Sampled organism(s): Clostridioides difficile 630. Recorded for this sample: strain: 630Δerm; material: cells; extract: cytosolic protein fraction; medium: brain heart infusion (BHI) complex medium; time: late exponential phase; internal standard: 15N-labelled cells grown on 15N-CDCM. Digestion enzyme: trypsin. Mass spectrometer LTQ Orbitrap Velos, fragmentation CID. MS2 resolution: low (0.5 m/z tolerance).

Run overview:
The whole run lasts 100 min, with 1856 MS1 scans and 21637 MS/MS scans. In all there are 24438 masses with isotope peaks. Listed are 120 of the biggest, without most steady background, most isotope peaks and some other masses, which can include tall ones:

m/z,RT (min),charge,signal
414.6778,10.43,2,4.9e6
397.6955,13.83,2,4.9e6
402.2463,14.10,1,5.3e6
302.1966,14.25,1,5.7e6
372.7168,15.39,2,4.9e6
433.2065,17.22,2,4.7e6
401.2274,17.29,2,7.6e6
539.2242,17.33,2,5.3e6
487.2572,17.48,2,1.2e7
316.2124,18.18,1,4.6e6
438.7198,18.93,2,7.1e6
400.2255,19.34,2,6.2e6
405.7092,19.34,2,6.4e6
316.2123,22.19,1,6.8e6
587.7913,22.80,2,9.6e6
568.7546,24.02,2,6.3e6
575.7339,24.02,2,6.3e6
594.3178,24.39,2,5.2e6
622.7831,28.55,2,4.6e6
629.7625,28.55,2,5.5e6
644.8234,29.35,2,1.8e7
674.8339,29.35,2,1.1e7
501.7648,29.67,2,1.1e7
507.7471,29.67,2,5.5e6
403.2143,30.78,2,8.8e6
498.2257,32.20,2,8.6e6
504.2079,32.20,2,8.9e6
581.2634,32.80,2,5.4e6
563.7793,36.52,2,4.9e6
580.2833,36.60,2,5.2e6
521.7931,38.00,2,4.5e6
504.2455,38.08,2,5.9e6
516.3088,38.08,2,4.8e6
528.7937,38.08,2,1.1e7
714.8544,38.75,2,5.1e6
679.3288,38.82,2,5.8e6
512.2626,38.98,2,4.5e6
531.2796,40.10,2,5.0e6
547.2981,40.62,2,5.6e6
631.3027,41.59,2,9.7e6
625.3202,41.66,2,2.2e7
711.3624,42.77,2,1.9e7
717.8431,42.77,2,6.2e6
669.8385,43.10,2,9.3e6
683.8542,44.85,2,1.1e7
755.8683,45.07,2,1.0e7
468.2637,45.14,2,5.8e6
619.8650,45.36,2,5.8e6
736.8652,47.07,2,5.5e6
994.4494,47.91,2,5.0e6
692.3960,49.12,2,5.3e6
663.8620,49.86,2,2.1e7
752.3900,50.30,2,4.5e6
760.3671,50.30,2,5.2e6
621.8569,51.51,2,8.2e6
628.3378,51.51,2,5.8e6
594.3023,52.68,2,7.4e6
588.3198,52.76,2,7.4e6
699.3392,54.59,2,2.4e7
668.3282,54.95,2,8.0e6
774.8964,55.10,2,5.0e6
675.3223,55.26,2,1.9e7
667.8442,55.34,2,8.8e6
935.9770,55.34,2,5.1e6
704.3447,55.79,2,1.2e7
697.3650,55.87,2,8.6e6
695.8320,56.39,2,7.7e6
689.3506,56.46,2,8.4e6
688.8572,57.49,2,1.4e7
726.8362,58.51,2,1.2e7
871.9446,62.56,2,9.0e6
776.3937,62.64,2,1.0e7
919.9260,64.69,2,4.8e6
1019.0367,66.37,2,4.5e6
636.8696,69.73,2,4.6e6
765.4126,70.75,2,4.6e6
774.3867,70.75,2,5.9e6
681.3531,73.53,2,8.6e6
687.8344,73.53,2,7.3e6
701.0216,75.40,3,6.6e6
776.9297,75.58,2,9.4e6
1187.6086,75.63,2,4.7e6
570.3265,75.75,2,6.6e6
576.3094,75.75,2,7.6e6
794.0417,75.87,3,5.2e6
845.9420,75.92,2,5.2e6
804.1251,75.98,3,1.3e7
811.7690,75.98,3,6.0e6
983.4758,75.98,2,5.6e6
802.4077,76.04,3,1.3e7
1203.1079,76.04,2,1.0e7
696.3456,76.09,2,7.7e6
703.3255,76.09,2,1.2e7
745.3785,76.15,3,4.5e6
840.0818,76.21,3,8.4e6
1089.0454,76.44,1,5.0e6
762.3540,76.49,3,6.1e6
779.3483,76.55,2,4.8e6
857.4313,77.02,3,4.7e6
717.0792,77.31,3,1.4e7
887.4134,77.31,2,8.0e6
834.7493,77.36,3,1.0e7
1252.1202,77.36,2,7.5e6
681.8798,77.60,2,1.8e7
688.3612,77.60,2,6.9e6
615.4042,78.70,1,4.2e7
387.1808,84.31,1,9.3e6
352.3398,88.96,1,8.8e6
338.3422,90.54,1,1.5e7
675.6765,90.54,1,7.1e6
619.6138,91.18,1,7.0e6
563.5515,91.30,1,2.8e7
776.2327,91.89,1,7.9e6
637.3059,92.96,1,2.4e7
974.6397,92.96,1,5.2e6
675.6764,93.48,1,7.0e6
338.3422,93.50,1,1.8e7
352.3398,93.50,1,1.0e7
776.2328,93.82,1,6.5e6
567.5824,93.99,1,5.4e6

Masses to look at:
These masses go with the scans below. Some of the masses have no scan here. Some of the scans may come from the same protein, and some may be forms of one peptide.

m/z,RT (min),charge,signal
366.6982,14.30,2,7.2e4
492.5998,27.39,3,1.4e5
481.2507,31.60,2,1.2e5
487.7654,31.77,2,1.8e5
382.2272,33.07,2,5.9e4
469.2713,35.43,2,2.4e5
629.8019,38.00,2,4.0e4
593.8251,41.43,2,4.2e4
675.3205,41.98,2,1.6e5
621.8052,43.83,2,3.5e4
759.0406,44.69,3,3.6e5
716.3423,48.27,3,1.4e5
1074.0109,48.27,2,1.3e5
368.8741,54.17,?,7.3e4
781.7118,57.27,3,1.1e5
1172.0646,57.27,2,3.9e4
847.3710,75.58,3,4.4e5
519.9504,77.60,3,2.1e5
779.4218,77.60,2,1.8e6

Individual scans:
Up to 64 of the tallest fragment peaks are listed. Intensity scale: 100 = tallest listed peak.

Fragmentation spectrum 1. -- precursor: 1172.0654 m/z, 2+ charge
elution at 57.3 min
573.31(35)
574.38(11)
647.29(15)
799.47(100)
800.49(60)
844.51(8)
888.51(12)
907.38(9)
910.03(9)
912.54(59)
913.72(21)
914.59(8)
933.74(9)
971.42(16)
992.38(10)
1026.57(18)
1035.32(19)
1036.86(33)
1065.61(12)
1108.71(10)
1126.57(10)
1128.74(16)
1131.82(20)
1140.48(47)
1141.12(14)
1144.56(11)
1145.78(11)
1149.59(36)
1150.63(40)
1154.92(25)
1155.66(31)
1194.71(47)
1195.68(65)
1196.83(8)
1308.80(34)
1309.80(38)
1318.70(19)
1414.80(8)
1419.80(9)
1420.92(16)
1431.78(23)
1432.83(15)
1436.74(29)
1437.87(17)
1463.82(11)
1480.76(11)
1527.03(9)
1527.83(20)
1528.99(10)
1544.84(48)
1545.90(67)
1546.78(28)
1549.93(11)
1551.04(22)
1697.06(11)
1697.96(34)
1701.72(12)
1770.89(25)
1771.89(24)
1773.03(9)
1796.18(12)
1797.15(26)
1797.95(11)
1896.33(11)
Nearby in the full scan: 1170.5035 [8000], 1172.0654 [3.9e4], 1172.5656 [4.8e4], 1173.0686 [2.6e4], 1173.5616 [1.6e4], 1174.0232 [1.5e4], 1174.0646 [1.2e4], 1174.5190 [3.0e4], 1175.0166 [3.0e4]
Annotation: 573.31 y5, 574.38 y5 iso1, 647.29 b6, 799.47 y7, 800.49 y7 iso1, 907.38 b8, 912.54 y8, 913.72 y8 iso1, 1026.57 y9, 1149.59 b10, 1194.71 y11, 1308.80 y12, 1419.80 y13-NH3, 1431.78 b13, 1432.83 b13 iso1, 1436.74 y13, 1437.87 y13 iso1, 1527.83 b14-NH3, 1528.99 b14-NH3 iso1, 1544.84 b14, 1549.93 y14, 1697.06 y15, 1770.89 b16, 1771.89 b16 iso1
Best hit: M(+15.99)DGEVVM(+15.99)IQNPANLPEPSEIK
Confidence in the match: 99%
Lower-ranked matches: none
Protein: Elongation factor 4 (lepA, Q182F4)

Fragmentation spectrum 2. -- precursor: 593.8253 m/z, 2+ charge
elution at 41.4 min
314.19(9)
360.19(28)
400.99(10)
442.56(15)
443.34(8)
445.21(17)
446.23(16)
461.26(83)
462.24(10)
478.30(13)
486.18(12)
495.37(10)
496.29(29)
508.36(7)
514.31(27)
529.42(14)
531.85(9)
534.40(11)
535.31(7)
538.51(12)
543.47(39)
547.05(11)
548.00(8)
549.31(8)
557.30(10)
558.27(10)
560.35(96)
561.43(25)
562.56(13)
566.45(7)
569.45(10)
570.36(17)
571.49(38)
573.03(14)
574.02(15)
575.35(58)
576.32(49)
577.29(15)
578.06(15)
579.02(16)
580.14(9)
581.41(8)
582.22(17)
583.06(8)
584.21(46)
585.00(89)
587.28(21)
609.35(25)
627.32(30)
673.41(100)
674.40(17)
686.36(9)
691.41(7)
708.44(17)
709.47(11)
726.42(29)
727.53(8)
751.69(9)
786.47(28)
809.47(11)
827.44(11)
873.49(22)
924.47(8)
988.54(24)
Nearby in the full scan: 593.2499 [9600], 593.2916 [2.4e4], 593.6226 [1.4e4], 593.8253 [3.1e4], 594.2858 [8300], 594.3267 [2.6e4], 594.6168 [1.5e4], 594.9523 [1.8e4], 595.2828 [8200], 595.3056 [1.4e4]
Annotation: 314.19 b3, 360.19 y3, 461.26 y4, 462.24 y4 iso1, 496.29 b5-H2O, 514.31 b5, 543.47 y10++, 560.35 y5, 561.43 y5 iso1, 585.00 prec-H2O++, 609.35 b6-H2O, 627.32 b6, 673.41 y6, 674.40 y6 iso1, 708.44 b7-H2O, 726.42 b7, 727.53 b7 iso1, 786.47 y7, 809.47 b8-H2O, 827.44 b8, 873.49 y8, 988.54 y9
Best hit: TPDSLLVTGQR
Confidence in the match: 99%
Lower-ranked matches: none
Protein: V-type ATP synthase alpha chain (atpA, Q184E7)

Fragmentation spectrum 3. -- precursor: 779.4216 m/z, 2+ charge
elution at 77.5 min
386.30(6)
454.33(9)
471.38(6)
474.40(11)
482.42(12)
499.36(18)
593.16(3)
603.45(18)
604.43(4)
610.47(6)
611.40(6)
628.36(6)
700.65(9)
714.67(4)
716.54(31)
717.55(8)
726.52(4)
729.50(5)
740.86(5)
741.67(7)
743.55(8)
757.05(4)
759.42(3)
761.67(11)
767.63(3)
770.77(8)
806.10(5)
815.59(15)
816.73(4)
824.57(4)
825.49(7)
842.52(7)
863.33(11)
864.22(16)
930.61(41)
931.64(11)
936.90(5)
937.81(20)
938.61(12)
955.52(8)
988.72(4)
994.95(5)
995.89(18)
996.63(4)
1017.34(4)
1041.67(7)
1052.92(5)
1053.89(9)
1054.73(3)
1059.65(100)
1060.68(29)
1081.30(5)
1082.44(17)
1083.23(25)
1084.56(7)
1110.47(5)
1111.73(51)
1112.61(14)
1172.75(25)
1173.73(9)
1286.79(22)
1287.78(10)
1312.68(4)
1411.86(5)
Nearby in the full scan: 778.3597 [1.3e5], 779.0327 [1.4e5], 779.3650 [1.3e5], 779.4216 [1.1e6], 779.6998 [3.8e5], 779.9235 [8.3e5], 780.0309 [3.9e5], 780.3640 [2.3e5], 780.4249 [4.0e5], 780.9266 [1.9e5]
Annotation: 386.30 b4, 471.38 a5, 474.40 y4, 482.42 b5-NH3, 499.36 b5, 603.45 y5, 604.43 y5 iso1, 610.47 b6-H2O, 611.40 b6-NH3, 628.36 b6, 700.65 y12++, 716.54 y6, 717.55 y6 iso1, 726.52 b7-NH3, 743.55 b7, 770.77 prec-H2O++, 815.59 y7, 816.73 y7 iso1, 824.57 b8-H2O, 825.49 b8-NH3, 842.52 b8, 930.61 y8, 931.64 y8 iso1, 955.52 b9, 1041.67 y9-H2O, 1059.65 y9, 1060.68 y9 iso1, 1084.56 b10, 1172.75 y10, 1173.73 y10 iso1, 1286.79 y11, 1287.78 y11 iso1, 1312.68 b12, 1411.86 b13
Best hit: TGLNIEDVLEDIVK
Confidence in the match: 99%
Lower-ranked matches: none
Protein: Elongation factor 4 (lepA, Q182F4)

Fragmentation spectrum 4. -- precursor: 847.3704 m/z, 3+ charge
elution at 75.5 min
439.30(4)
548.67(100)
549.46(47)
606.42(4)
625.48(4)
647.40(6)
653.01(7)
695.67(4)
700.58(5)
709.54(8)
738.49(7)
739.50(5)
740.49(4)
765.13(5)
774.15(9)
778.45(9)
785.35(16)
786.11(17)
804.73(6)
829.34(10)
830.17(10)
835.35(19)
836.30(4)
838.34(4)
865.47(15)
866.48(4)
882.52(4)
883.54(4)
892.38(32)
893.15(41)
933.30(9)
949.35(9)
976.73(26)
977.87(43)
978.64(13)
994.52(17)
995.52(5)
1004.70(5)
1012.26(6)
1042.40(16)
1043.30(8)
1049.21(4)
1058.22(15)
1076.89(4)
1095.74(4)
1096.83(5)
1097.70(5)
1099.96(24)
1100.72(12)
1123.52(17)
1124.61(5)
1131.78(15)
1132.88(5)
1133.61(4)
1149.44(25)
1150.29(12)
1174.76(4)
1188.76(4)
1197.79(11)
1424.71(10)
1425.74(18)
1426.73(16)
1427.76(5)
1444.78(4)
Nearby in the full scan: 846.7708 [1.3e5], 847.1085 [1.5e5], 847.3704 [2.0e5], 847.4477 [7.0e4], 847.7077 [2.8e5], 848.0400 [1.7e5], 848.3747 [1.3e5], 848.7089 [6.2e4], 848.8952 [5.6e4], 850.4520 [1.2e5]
Annotation: 647.40 y5, 653.01 b10++, 709.54 b11++, 774.15 b12++, 778.45 y6, 804.73 y13++, 829.34 b13-H2O++, 838.34 b13++, 865.47 y7, 866.48 y7 iso1, 933.30 b7 or y15++, 976.73 y16++, 994.52 y8, 995.52 y8 iso1, 1012.26 b16++, 1058.22 y17++, 1123.52 y9, 1124.61 y9 iso1, 1131.78 y18++, 1197.79 b19++
Best hit: YDFYSEQKQDLEESMEEIEK
Confidence in the match: 99%
Lower-ranked matches: none
Protein: Chromosome partition protein Smc (smc, Q18BB2)

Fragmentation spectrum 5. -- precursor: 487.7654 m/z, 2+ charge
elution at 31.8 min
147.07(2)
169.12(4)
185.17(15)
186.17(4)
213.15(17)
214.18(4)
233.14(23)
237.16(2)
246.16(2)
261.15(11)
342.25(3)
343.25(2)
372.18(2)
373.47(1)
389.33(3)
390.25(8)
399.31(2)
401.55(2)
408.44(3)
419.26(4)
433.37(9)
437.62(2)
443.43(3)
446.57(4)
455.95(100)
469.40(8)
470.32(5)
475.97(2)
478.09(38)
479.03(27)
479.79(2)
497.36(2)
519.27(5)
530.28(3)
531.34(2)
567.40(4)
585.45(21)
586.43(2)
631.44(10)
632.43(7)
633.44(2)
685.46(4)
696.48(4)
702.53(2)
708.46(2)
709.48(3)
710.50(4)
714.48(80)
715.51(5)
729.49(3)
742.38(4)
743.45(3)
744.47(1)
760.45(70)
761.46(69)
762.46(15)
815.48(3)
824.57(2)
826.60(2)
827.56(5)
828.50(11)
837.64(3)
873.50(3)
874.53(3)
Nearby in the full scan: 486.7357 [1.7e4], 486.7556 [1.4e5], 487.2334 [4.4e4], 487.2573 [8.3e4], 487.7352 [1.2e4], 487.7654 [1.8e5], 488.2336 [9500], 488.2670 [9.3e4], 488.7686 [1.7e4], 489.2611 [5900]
Annotation: 233.14 a2, 246.16 y2, 261.15 b2, 342.25 y3-NH3, 372.18 b3-H2O, 390.25 b3, 519.27 b4, 567.40 y5-H2O, 585.45 y5, 586.43 y5 iso1, 696.48 y6-H2O, 714.48 y6, 715.51 y6 iso1, 729.49 b6, 827.56 y7, 828.50 b7
Best hit: M(+15.99)IEEPIVK
Confidence in the match: 99%
Lower-ranked matches: none
Protein: Elongation factor 4 (lepA, Q182F4)

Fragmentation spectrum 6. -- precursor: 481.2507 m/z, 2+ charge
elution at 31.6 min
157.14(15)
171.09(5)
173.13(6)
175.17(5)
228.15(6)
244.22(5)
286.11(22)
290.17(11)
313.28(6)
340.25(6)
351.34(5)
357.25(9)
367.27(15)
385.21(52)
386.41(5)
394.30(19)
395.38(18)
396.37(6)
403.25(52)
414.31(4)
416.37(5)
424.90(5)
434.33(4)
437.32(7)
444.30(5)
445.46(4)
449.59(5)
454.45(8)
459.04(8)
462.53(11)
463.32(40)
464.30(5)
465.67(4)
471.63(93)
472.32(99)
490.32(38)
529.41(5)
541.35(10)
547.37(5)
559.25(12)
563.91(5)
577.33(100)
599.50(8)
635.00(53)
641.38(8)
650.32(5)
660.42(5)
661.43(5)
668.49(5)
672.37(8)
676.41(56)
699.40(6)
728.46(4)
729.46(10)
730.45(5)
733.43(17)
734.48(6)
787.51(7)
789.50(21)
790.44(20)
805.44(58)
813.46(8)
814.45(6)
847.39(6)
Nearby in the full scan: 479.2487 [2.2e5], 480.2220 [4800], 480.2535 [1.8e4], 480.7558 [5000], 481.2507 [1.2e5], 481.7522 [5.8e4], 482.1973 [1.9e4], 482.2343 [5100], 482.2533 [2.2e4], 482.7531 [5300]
Annotation: 157.14 b2, 175.17 y1, 286.11 b3, 290.17 y2, 357.25 a4, 367.27 b4-H2O, 385.21 b4, 386.41 b4 iso1, 394.30 y7-H2O++, 403.25 y3, 490.32 y4, 541.35 b6-H2O, 559.25 b6, 577.33 y5, 672.37 b7, 676.41 y6, 805.44 y7
Best hit: GVEVSSLDR
Confidence in the match: 99%
Lower-ranked matches: none
Protein: V-type ATP synthase alpha chain (atpA, Q184E7)

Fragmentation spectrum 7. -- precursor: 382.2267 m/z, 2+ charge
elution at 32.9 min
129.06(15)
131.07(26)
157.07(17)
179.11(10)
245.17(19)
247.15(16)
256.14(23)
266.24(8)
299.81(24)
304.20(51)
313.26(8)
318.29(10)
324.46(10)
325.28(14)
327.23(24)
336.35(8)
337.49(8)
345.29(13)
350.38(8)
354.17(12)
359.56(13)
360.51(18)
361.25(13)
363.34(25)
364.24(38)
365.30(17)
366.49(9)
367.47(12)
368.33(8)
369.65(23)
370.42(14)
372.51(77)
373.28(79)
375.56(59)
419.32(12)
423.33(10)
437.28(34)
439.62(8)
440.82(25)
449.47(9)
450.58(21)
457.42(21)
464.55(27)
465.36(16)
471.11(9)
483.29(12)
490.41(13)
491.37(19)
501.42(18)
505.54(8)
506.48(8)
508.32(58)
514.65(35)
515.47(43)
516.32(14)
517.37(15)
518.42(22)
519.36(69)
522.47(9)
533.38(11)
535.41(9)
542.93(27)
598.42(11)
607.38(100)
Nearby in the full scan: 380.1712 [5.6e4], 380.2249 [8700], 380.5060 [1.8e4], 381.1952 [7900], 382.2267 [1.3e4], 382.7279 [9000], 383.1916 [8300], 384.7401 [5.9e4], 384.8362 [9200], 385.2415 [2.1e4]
Annotation: 129.06 a2, 157.07 b2, 256.14 b3, 304.20 y5++, 327.23 b4, 373.28 prec-H2O++, 437.28 y3, 508.32 y4, 607.38 y5
Best hit: GVVAYVR
Confidence in the match: 95%
Lower-ranked matches: none
Protein: Elongation factor 4 (lepA, Q182F4)

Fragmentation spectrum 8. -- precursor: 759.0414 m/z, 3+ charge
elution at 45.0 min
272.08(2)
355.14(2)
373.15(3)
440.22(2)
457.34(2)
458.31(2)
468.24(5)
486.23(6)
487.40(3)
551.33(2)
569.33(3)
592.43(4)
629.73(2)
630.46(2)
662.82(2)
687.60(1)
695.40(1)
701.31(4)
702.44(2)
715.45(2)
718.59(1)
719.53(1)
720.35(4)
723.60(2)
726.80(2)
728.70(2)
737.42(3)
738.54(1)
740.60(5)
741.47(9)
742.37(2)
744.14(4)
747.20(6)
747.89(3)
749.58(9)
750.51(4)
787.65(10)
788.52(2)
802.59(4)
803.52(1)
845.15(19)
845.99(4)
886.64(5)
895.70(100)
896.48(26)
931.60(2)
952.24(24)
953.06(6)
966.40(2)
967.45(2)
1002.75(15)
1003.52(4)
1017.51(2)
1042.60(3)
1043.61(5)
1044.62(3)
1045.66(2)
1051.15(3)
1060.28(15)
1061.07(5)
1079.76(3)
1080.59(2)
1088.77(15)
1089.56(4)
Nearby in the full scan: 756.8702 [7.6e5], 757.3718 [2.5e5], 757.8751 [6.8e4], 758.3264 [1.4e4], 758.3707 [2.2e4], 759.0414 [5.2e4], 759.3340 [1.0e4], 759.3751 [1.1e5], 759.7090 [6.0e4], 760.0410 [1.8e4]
Annotation: 373.15 b4, 468.24 b5-H2O, 486.23 b5, 487.40 b5 iso1, 569.33 b6-H2O, 592.43 y5, 737.42 b14++, 744.14 y13++, 787.65 y14++, 802.59 y7, 803.52 y7 iso1, 845.15 y15++, 895.70 y16++, 952.24 y17++, 1002.75 y18++, 1042.60 y9-H2O, 1043.61 y9-NH3, 1044.62 y9-NH3 iso1, 1060.28 y19++, 1088.77 y20++
Best hit: VGDTITDSNNPTEEPLPGYKK
Confidence in the match: 99%
Lower-ranked matches: none
Protein: Elongation factor 4 (lepA, Q182F4)

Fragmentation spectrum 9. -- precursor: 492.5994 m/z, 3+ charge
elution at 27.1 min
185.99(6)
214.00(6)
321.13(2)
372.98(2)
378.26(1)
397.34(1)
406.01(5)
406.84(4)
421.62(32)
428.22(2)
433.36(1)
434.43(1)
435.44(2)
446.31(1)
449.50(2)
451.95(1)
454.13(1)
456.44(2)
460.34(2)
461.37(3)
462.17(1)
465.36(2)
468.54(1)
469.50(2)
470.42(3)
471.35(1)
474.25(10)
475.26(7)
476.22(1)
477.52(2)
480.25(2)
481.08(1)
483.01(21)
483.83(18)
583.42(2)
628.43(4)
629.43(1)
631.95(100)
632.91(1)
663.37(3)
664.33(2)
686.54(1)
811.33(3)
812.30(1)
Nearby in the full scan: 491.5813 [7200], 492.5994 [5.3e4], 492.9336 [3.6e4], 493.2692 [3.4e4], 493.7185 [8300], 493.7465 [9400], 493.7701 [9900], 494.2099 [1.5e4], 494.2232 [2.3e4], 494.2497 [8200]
Annotation: 185.99 a2, 214.00 b2, 421.62 y12+++, 460.34 b9++, 631.95 y12++
Best hit: NVPPPKGDNEAPLK
Confidence in the match: 45%
Lower-ranked matches: none
Protein: Elongation factor 4 (lepA, Q182F4), if the peptide is right

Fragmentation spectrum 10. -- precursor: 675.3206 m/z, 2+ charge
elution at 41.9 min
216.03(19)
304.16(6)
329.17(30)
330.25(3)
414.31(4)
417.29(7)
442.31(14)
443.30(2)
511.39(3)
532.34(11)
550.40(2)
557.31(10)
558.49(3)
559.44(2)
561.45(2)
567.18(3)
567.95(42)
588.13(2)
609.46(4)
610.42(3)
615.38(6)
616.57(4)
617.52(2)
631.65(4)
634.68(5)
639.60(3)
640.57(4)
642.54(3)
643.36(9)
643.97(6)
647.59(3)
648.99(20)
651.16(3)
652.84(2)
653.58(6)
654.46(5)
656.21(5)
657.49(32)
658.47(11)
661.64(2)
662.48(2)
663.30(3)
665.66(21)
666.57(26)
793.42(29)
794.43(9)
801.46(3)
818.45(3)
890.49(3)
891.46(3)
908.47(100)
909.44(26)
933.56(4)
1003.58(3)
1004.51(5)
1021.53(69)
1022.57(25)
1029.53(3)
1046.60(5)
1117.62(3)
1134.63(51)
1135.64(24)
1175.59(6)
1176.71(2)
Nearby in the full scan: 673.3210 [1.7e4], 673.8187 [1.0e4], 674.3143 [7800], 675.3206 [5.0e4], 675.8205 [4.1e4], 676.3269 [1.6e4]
Annotation: 216.03 b2, 304.16 y2, 329.17 b3, 414.31 a4, 417.29 y3, 442.31 b4, 443.30 b4 iso1, 511.39 y8++, 532.34 y4, 557.31 b5, 558.49 b5 iso1, 567.95 y9++, 643.36 a6, 666.57 prec-H2O++, 793.42 y6, 794.43 y6 iso1, 801.46 b7-NH3, 818.45 b7, 890.49 y7-H2O, 908.47 y7, 909.44 y7 iso1, 933.56 b8, 1003.58 y8-H2O, 1004.51 y8-NH3, 1021.53 y8, 1022.57 y8 iso1, 1029.53 b9-NH3, 1046.60 b9, 1117.62 y9-NH3, 1134.63 y9, 1135.64 y9 iso1, 1175.59 b10, 1176.71 b10 iso1
Best hit: SQLLDNM(+15.99)DLER
Confidence in the match: 99%
Lower-ranked matches: none
Protein: Elongation factor 4 (lepA, Q182F4)

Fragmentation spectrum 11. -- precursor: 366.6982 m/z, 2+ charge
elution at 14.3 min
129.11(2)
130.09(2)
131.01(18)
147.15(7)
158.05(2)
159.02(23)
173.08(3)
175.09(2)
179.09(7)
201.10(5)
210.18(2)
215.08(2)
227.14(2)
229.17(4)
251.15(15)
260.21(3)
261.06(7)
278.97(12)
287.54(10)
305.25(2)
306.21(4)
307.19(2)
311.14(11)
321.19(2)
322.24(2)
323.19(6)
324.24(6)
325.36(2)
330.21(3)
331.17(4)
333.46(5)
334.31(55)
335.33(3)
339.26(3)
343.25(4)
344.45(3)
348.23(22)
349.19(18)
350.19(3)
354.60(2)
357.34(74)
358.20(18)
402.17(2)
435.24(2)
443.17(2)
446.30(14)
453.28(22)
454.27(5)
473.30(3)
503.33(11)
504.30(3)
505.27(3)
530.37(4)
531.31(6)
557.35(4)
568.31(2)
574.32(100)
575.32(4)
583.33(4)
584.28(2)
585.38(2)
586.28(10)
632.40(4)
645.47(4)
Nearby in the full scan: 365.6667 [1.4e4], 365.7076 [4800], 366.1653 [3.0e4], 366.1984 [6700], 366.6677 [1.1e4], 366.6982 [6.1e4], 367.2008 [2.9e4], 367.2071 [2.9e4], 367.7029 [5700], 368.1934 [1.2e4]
Annotation: 129.11 y1-H2O, 131.01 a2, 147.15 y1, 159.02 b2, 260.21 y2, 331.17 y3, 357.34 prec-H2O++, 402.17 b4, 446.30 y4, 473.30 b5, 557.35 y5-NH3, 568.31 b6-H2O, 574.32 y5, 575.32 y5 iso1, 586.28 b6, 645.47 y6
Best hit: SAQDAIK
Confidence in the match: 99%
Lower-ranked matches: none
Protein: V-type ATP synthase alpha chain (atpA, Q184E7)

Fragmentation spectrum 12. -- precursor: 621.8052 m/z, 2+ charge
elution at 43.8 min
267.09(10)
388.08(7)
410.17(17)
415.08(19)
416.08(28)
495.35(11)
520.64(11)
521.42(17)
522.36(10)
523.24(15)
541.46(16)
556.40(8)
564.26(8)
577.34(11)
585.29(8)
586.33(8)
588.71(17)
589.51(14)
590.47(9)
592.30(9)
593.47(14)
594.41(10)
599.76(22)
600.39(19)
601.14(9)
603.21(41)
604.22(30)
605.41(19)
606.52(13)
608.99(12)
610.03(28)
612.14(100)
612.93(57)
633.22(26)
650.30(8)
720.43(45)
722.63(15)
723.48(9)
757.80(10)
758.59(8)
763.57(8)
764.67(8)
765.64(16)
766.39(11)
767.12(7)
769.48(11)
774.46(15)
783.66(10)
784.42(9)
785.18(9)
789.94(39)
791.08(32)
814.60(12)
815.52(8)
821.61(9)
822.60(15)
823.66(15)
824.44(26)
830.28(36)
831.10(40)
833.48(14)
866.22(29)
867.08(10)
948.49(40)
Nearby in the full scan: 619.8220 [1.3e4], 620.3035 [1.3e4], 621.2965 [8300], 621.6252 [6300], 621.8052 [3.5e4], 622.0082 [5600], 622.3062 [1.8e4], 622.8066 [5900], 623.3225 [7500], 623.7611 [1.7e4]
Annotation: 267.09 a2, 410.17 b3, 523.24 b4, 556.40 y10++, 592.30 b5-H2O, 633.22 y6, 650.30 b6-NH3, 720.43 y7, 833.48 y8, 948.49 y9
Best hit: MYDISGTNITK
Confidence in the match: 99%
Lower-ranked matches: none
Protein: V-type ATP synthase alpha chain (atpA, Q184E7)

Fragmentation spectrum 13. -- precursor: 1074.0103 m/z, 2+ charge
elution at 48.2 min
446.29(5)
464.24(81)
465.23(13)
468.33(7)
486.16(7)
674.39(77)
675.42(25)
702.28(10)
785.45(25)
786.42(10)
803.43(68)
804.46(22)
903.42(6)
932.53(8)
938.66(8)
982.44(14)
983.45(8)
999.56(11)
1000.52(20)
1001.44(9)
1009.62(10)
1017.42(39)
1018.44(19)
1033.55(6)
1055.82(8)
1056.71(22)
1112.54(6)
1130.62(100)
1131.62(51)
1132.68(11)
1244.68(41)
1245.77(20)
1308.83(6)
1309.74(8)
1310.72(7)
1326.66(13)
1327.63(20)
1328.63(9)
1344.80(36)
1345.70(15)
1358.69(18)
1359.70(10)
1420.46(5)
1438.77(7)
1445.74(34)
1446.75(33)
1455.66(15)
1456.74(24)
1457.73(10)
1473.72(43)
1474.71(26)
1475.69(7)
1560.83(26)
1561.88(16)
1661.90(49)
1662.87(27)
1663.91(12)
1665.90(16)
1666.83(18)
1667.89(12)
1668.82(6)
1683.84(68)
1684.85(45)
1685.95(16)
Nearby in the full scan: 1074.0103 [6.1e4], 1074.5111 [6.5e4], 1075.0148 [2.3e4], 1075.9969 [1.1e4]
Relative to scan 8, this peptide measures about 128.10 Da lighter. Shared peaks include scan 8's b5. Moved by the same mass, divided by the ion's charge: scan 8's y5 to 464.24 (y4 here), y7 to 674.39 (y6 here), y18++ to 938.66 (y17++ here).
Annotation: 446.29 y4-H2O, 464.24 y4, 465.23 y4 iso1, 468.33 b5-H2O, 486.16 b5, 674.39 y6, 675.42 y6 iso1, 702.28 b7, 785.45 y7-H2O, 786.42 y7-H2O iso1, 803.43 y7, 804.46 y7 iso1, 903.42 b9, 932.53 y8, 938.66 y17++, 999.56 b10-H2O, 1000.52 b10-NH3, 1001.44 b10-NH3 iso1, 1017.42 b10, 1018.44 b10 iso1, 1033.55 y9, 1112.54 y10-H2O, 1130.62 y10, 1131.62 y10 iso1, 1244.68 y11, 1245.77 y11 iso1, 1326.66 b13-H2O, 1327.63 b13-NH3, 1328.63 b13-NH3 iso1, 1344.80 b13, 1345.70 b13 iso1, 1358.69 y12, 1359.70 y12 iso1, 1445.74 y13, 1446.75 y13 iso1, 1455.66 b14-H2O, 1456.74 b14-NH3, 1457.73 b14-NH3 iso1, 1473.72 b14, 1474.71 b14 iso1, 1560.83 y14, 1561.88 y14 iso1, 1661.90 y15, 1662.87 y15 iso1, 1665.90 b16-H2O, 1666.83 b16-NH3, 1667.89 b16-NH3 iso1, 1683.84 b16, 1684.85 b16 iso1
Best hit: VGDTITDSNNPTEEPLPGYK
Confidence in the match: 99%
Lower-ranked matches: none
Protein: Elongation factor 4 (lepA, Q182F4)

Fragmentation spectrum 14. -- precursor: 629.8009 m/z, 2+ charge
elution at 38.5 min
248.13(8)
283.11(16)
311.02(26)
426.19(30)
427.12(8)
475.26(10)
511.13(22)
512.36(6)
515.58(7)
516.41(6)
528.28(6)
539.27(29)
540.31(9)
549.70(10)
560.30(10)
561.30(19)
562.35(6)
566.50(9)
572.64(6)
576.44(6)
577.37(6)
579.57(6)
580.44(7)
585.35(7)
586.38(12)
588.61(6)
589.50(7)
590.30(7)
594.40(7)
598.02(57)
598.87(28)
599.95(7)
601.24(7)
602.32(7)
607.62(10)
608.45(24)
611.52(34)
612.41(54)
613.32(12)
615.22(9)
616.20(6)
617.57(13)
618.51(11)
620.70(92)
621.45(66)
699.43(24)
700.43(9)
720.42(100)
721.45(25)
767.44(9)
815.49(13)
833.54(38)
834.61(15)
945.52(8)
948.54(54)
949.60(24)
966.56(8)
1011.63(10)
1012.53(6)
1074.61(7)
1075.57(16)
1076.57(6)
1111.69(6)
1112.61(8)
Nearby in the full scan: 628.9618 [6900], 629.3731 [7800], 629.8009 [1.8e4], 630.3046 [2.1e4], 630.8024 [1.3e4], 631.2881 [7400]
Relative to scan 12, this peptide measures about 15.99 Da heavier. Recurring here: scan 12's y7, y8 and y9. Moved by the same mass: scan 12's b3 to 426.19, b4 to 539.27.
Annotation: 248.13 y2, 283.11 a2, 311.02 b2, 426.19 b3, 427.12 b3 iso1, 475.26 y4, 539.27 b4, 540.31 b4 iso1, 576.44 y5, 620.70 prec-H2O++, 720.42 y7, 721.45 y7 iso1, 815.49 y8-H2O, 833.54 y8, 834.61 y8 iso1, 948.54 y9, 949.60 y9 iso1, 1011.63 b9, 1012.53 b9 iso1, 1111.69 y10, 1112.61 b10
Best hit: M(+15.99)YDISGTNITK
Confidence in the match: 99%
Lower-ranked matches: none
Protein: V-type ATP synthase alpha chain (atpA, Q184E7)

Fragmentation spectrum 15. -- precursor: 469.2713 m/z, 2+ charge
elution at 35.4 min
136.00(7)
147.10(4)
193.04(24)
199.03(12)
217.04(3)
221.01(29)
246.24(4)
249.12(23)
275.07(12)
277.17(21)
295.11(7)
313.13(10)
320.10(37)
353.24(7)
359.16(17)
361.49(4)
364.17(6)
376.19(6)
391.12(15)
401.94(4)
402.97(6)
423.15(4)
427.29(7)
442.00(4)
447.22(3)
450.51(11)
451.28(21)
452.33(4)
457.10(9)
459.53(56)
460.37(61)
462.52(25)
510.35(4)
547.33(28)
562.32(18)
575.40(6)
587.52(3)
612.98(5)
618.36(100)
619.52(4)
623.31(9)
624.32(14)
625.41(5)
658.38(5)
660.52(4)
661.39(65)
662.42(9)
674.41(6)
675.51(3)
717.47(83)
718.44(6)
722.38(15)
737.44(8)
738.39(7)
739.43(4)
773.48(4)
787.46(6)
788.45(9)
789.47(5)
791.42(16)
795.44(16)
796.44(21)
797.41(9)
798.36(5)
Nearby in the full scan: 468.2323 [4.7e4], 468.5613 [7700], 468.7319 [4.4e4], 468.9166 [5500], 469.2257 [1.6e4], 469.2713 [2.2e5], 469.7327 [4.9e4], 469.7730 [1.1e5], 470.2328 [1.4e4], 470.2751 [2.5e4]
Annotation: 136.00 immonium Y, 147.10 y1, 193.04 a2, 221.01 b2, 246.24 y2, 320.10 b3, 359.16 y3, 391.12 b4, 547.33 y5, 618.36 y6, 619.52 y6 iso1, 674.41 b7-H2O, 675.51 b7-H2O iso1, 717.47 y7, 718.44 y7 iso1, 773.48 b8-H2O, 791.42 b8
Best hit: GYVASTLVK
Confidence in the match: 99%
Lower-ranked matches: none
Protein: Elongation factor 4 (lepA, Q182F4)

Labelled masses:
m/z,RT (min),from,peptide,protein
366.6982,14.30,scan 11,SAQDAIK,atpA
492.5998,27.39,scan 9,NVPPPKGDNEAPLK (only a guess),"lepA, if the peptide is right"
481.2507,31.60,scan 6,GVEVSSLDR,atpA
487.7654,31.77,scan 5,M(+15.99)IEEPIVK,lepA
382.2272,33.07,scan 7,GVVAYVR,lepA
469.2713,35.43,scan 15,GYVASTLVK,lepA
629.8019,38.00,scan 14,M(+15.99)YDISGTNITK,atpA
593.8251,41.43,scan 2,TPDSLLVTGQR,atpA
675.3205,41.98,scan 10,SQLLDNM(+15.99)DLER,lepA
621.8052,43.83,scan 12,MYDISGTNITK,atpA
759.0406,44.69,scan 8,VGDTITDSNNPTEEPLPGYKK,lepA
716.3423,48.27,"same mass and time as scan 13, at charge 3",VGDTITDSNNPTEEPLPGYK,lepA
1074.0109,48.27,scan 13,VGDTITDSNNPTEEPLPGYK,lepA
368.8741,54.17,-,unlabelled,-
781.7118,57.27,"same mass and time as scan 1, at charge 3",M(+15.99)DGEVVM(+15.99)IQNPANLPEPSEIK,lepA
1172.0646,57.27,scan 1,M(+15.99)DGEVVM(+15.99)IQNPANLPEPSEIK,lepA
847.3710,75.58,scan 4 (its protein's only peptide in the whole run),YDFYSEQKQDLEESMEEIEK,smc (rests on one peptide)
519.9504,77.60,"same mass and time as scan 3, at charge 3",TGLNIEDVLEDIVK,lepA
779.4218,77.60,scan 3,TGLNIEDVLEDIVK,lepA

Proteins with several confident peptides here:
- Scans 1, 3, 5, 7, 8, 10, 13 and 15: 8 peptides of Elongation factor 4 (lepA, Q182F4). These scans cover residues 42-52, 169-182, 209-215, 274-294, 381-409 and 479-487 of its 601 residues. Scan 9 may belong here too.
- Scans 2, 6, 11, 12 and 14: 4 peptides of V-type ATP synthase alpha chain (atpA, Q184E7). These scans cover residues 94-113, 204-214 and 531-537 of its 592 residues.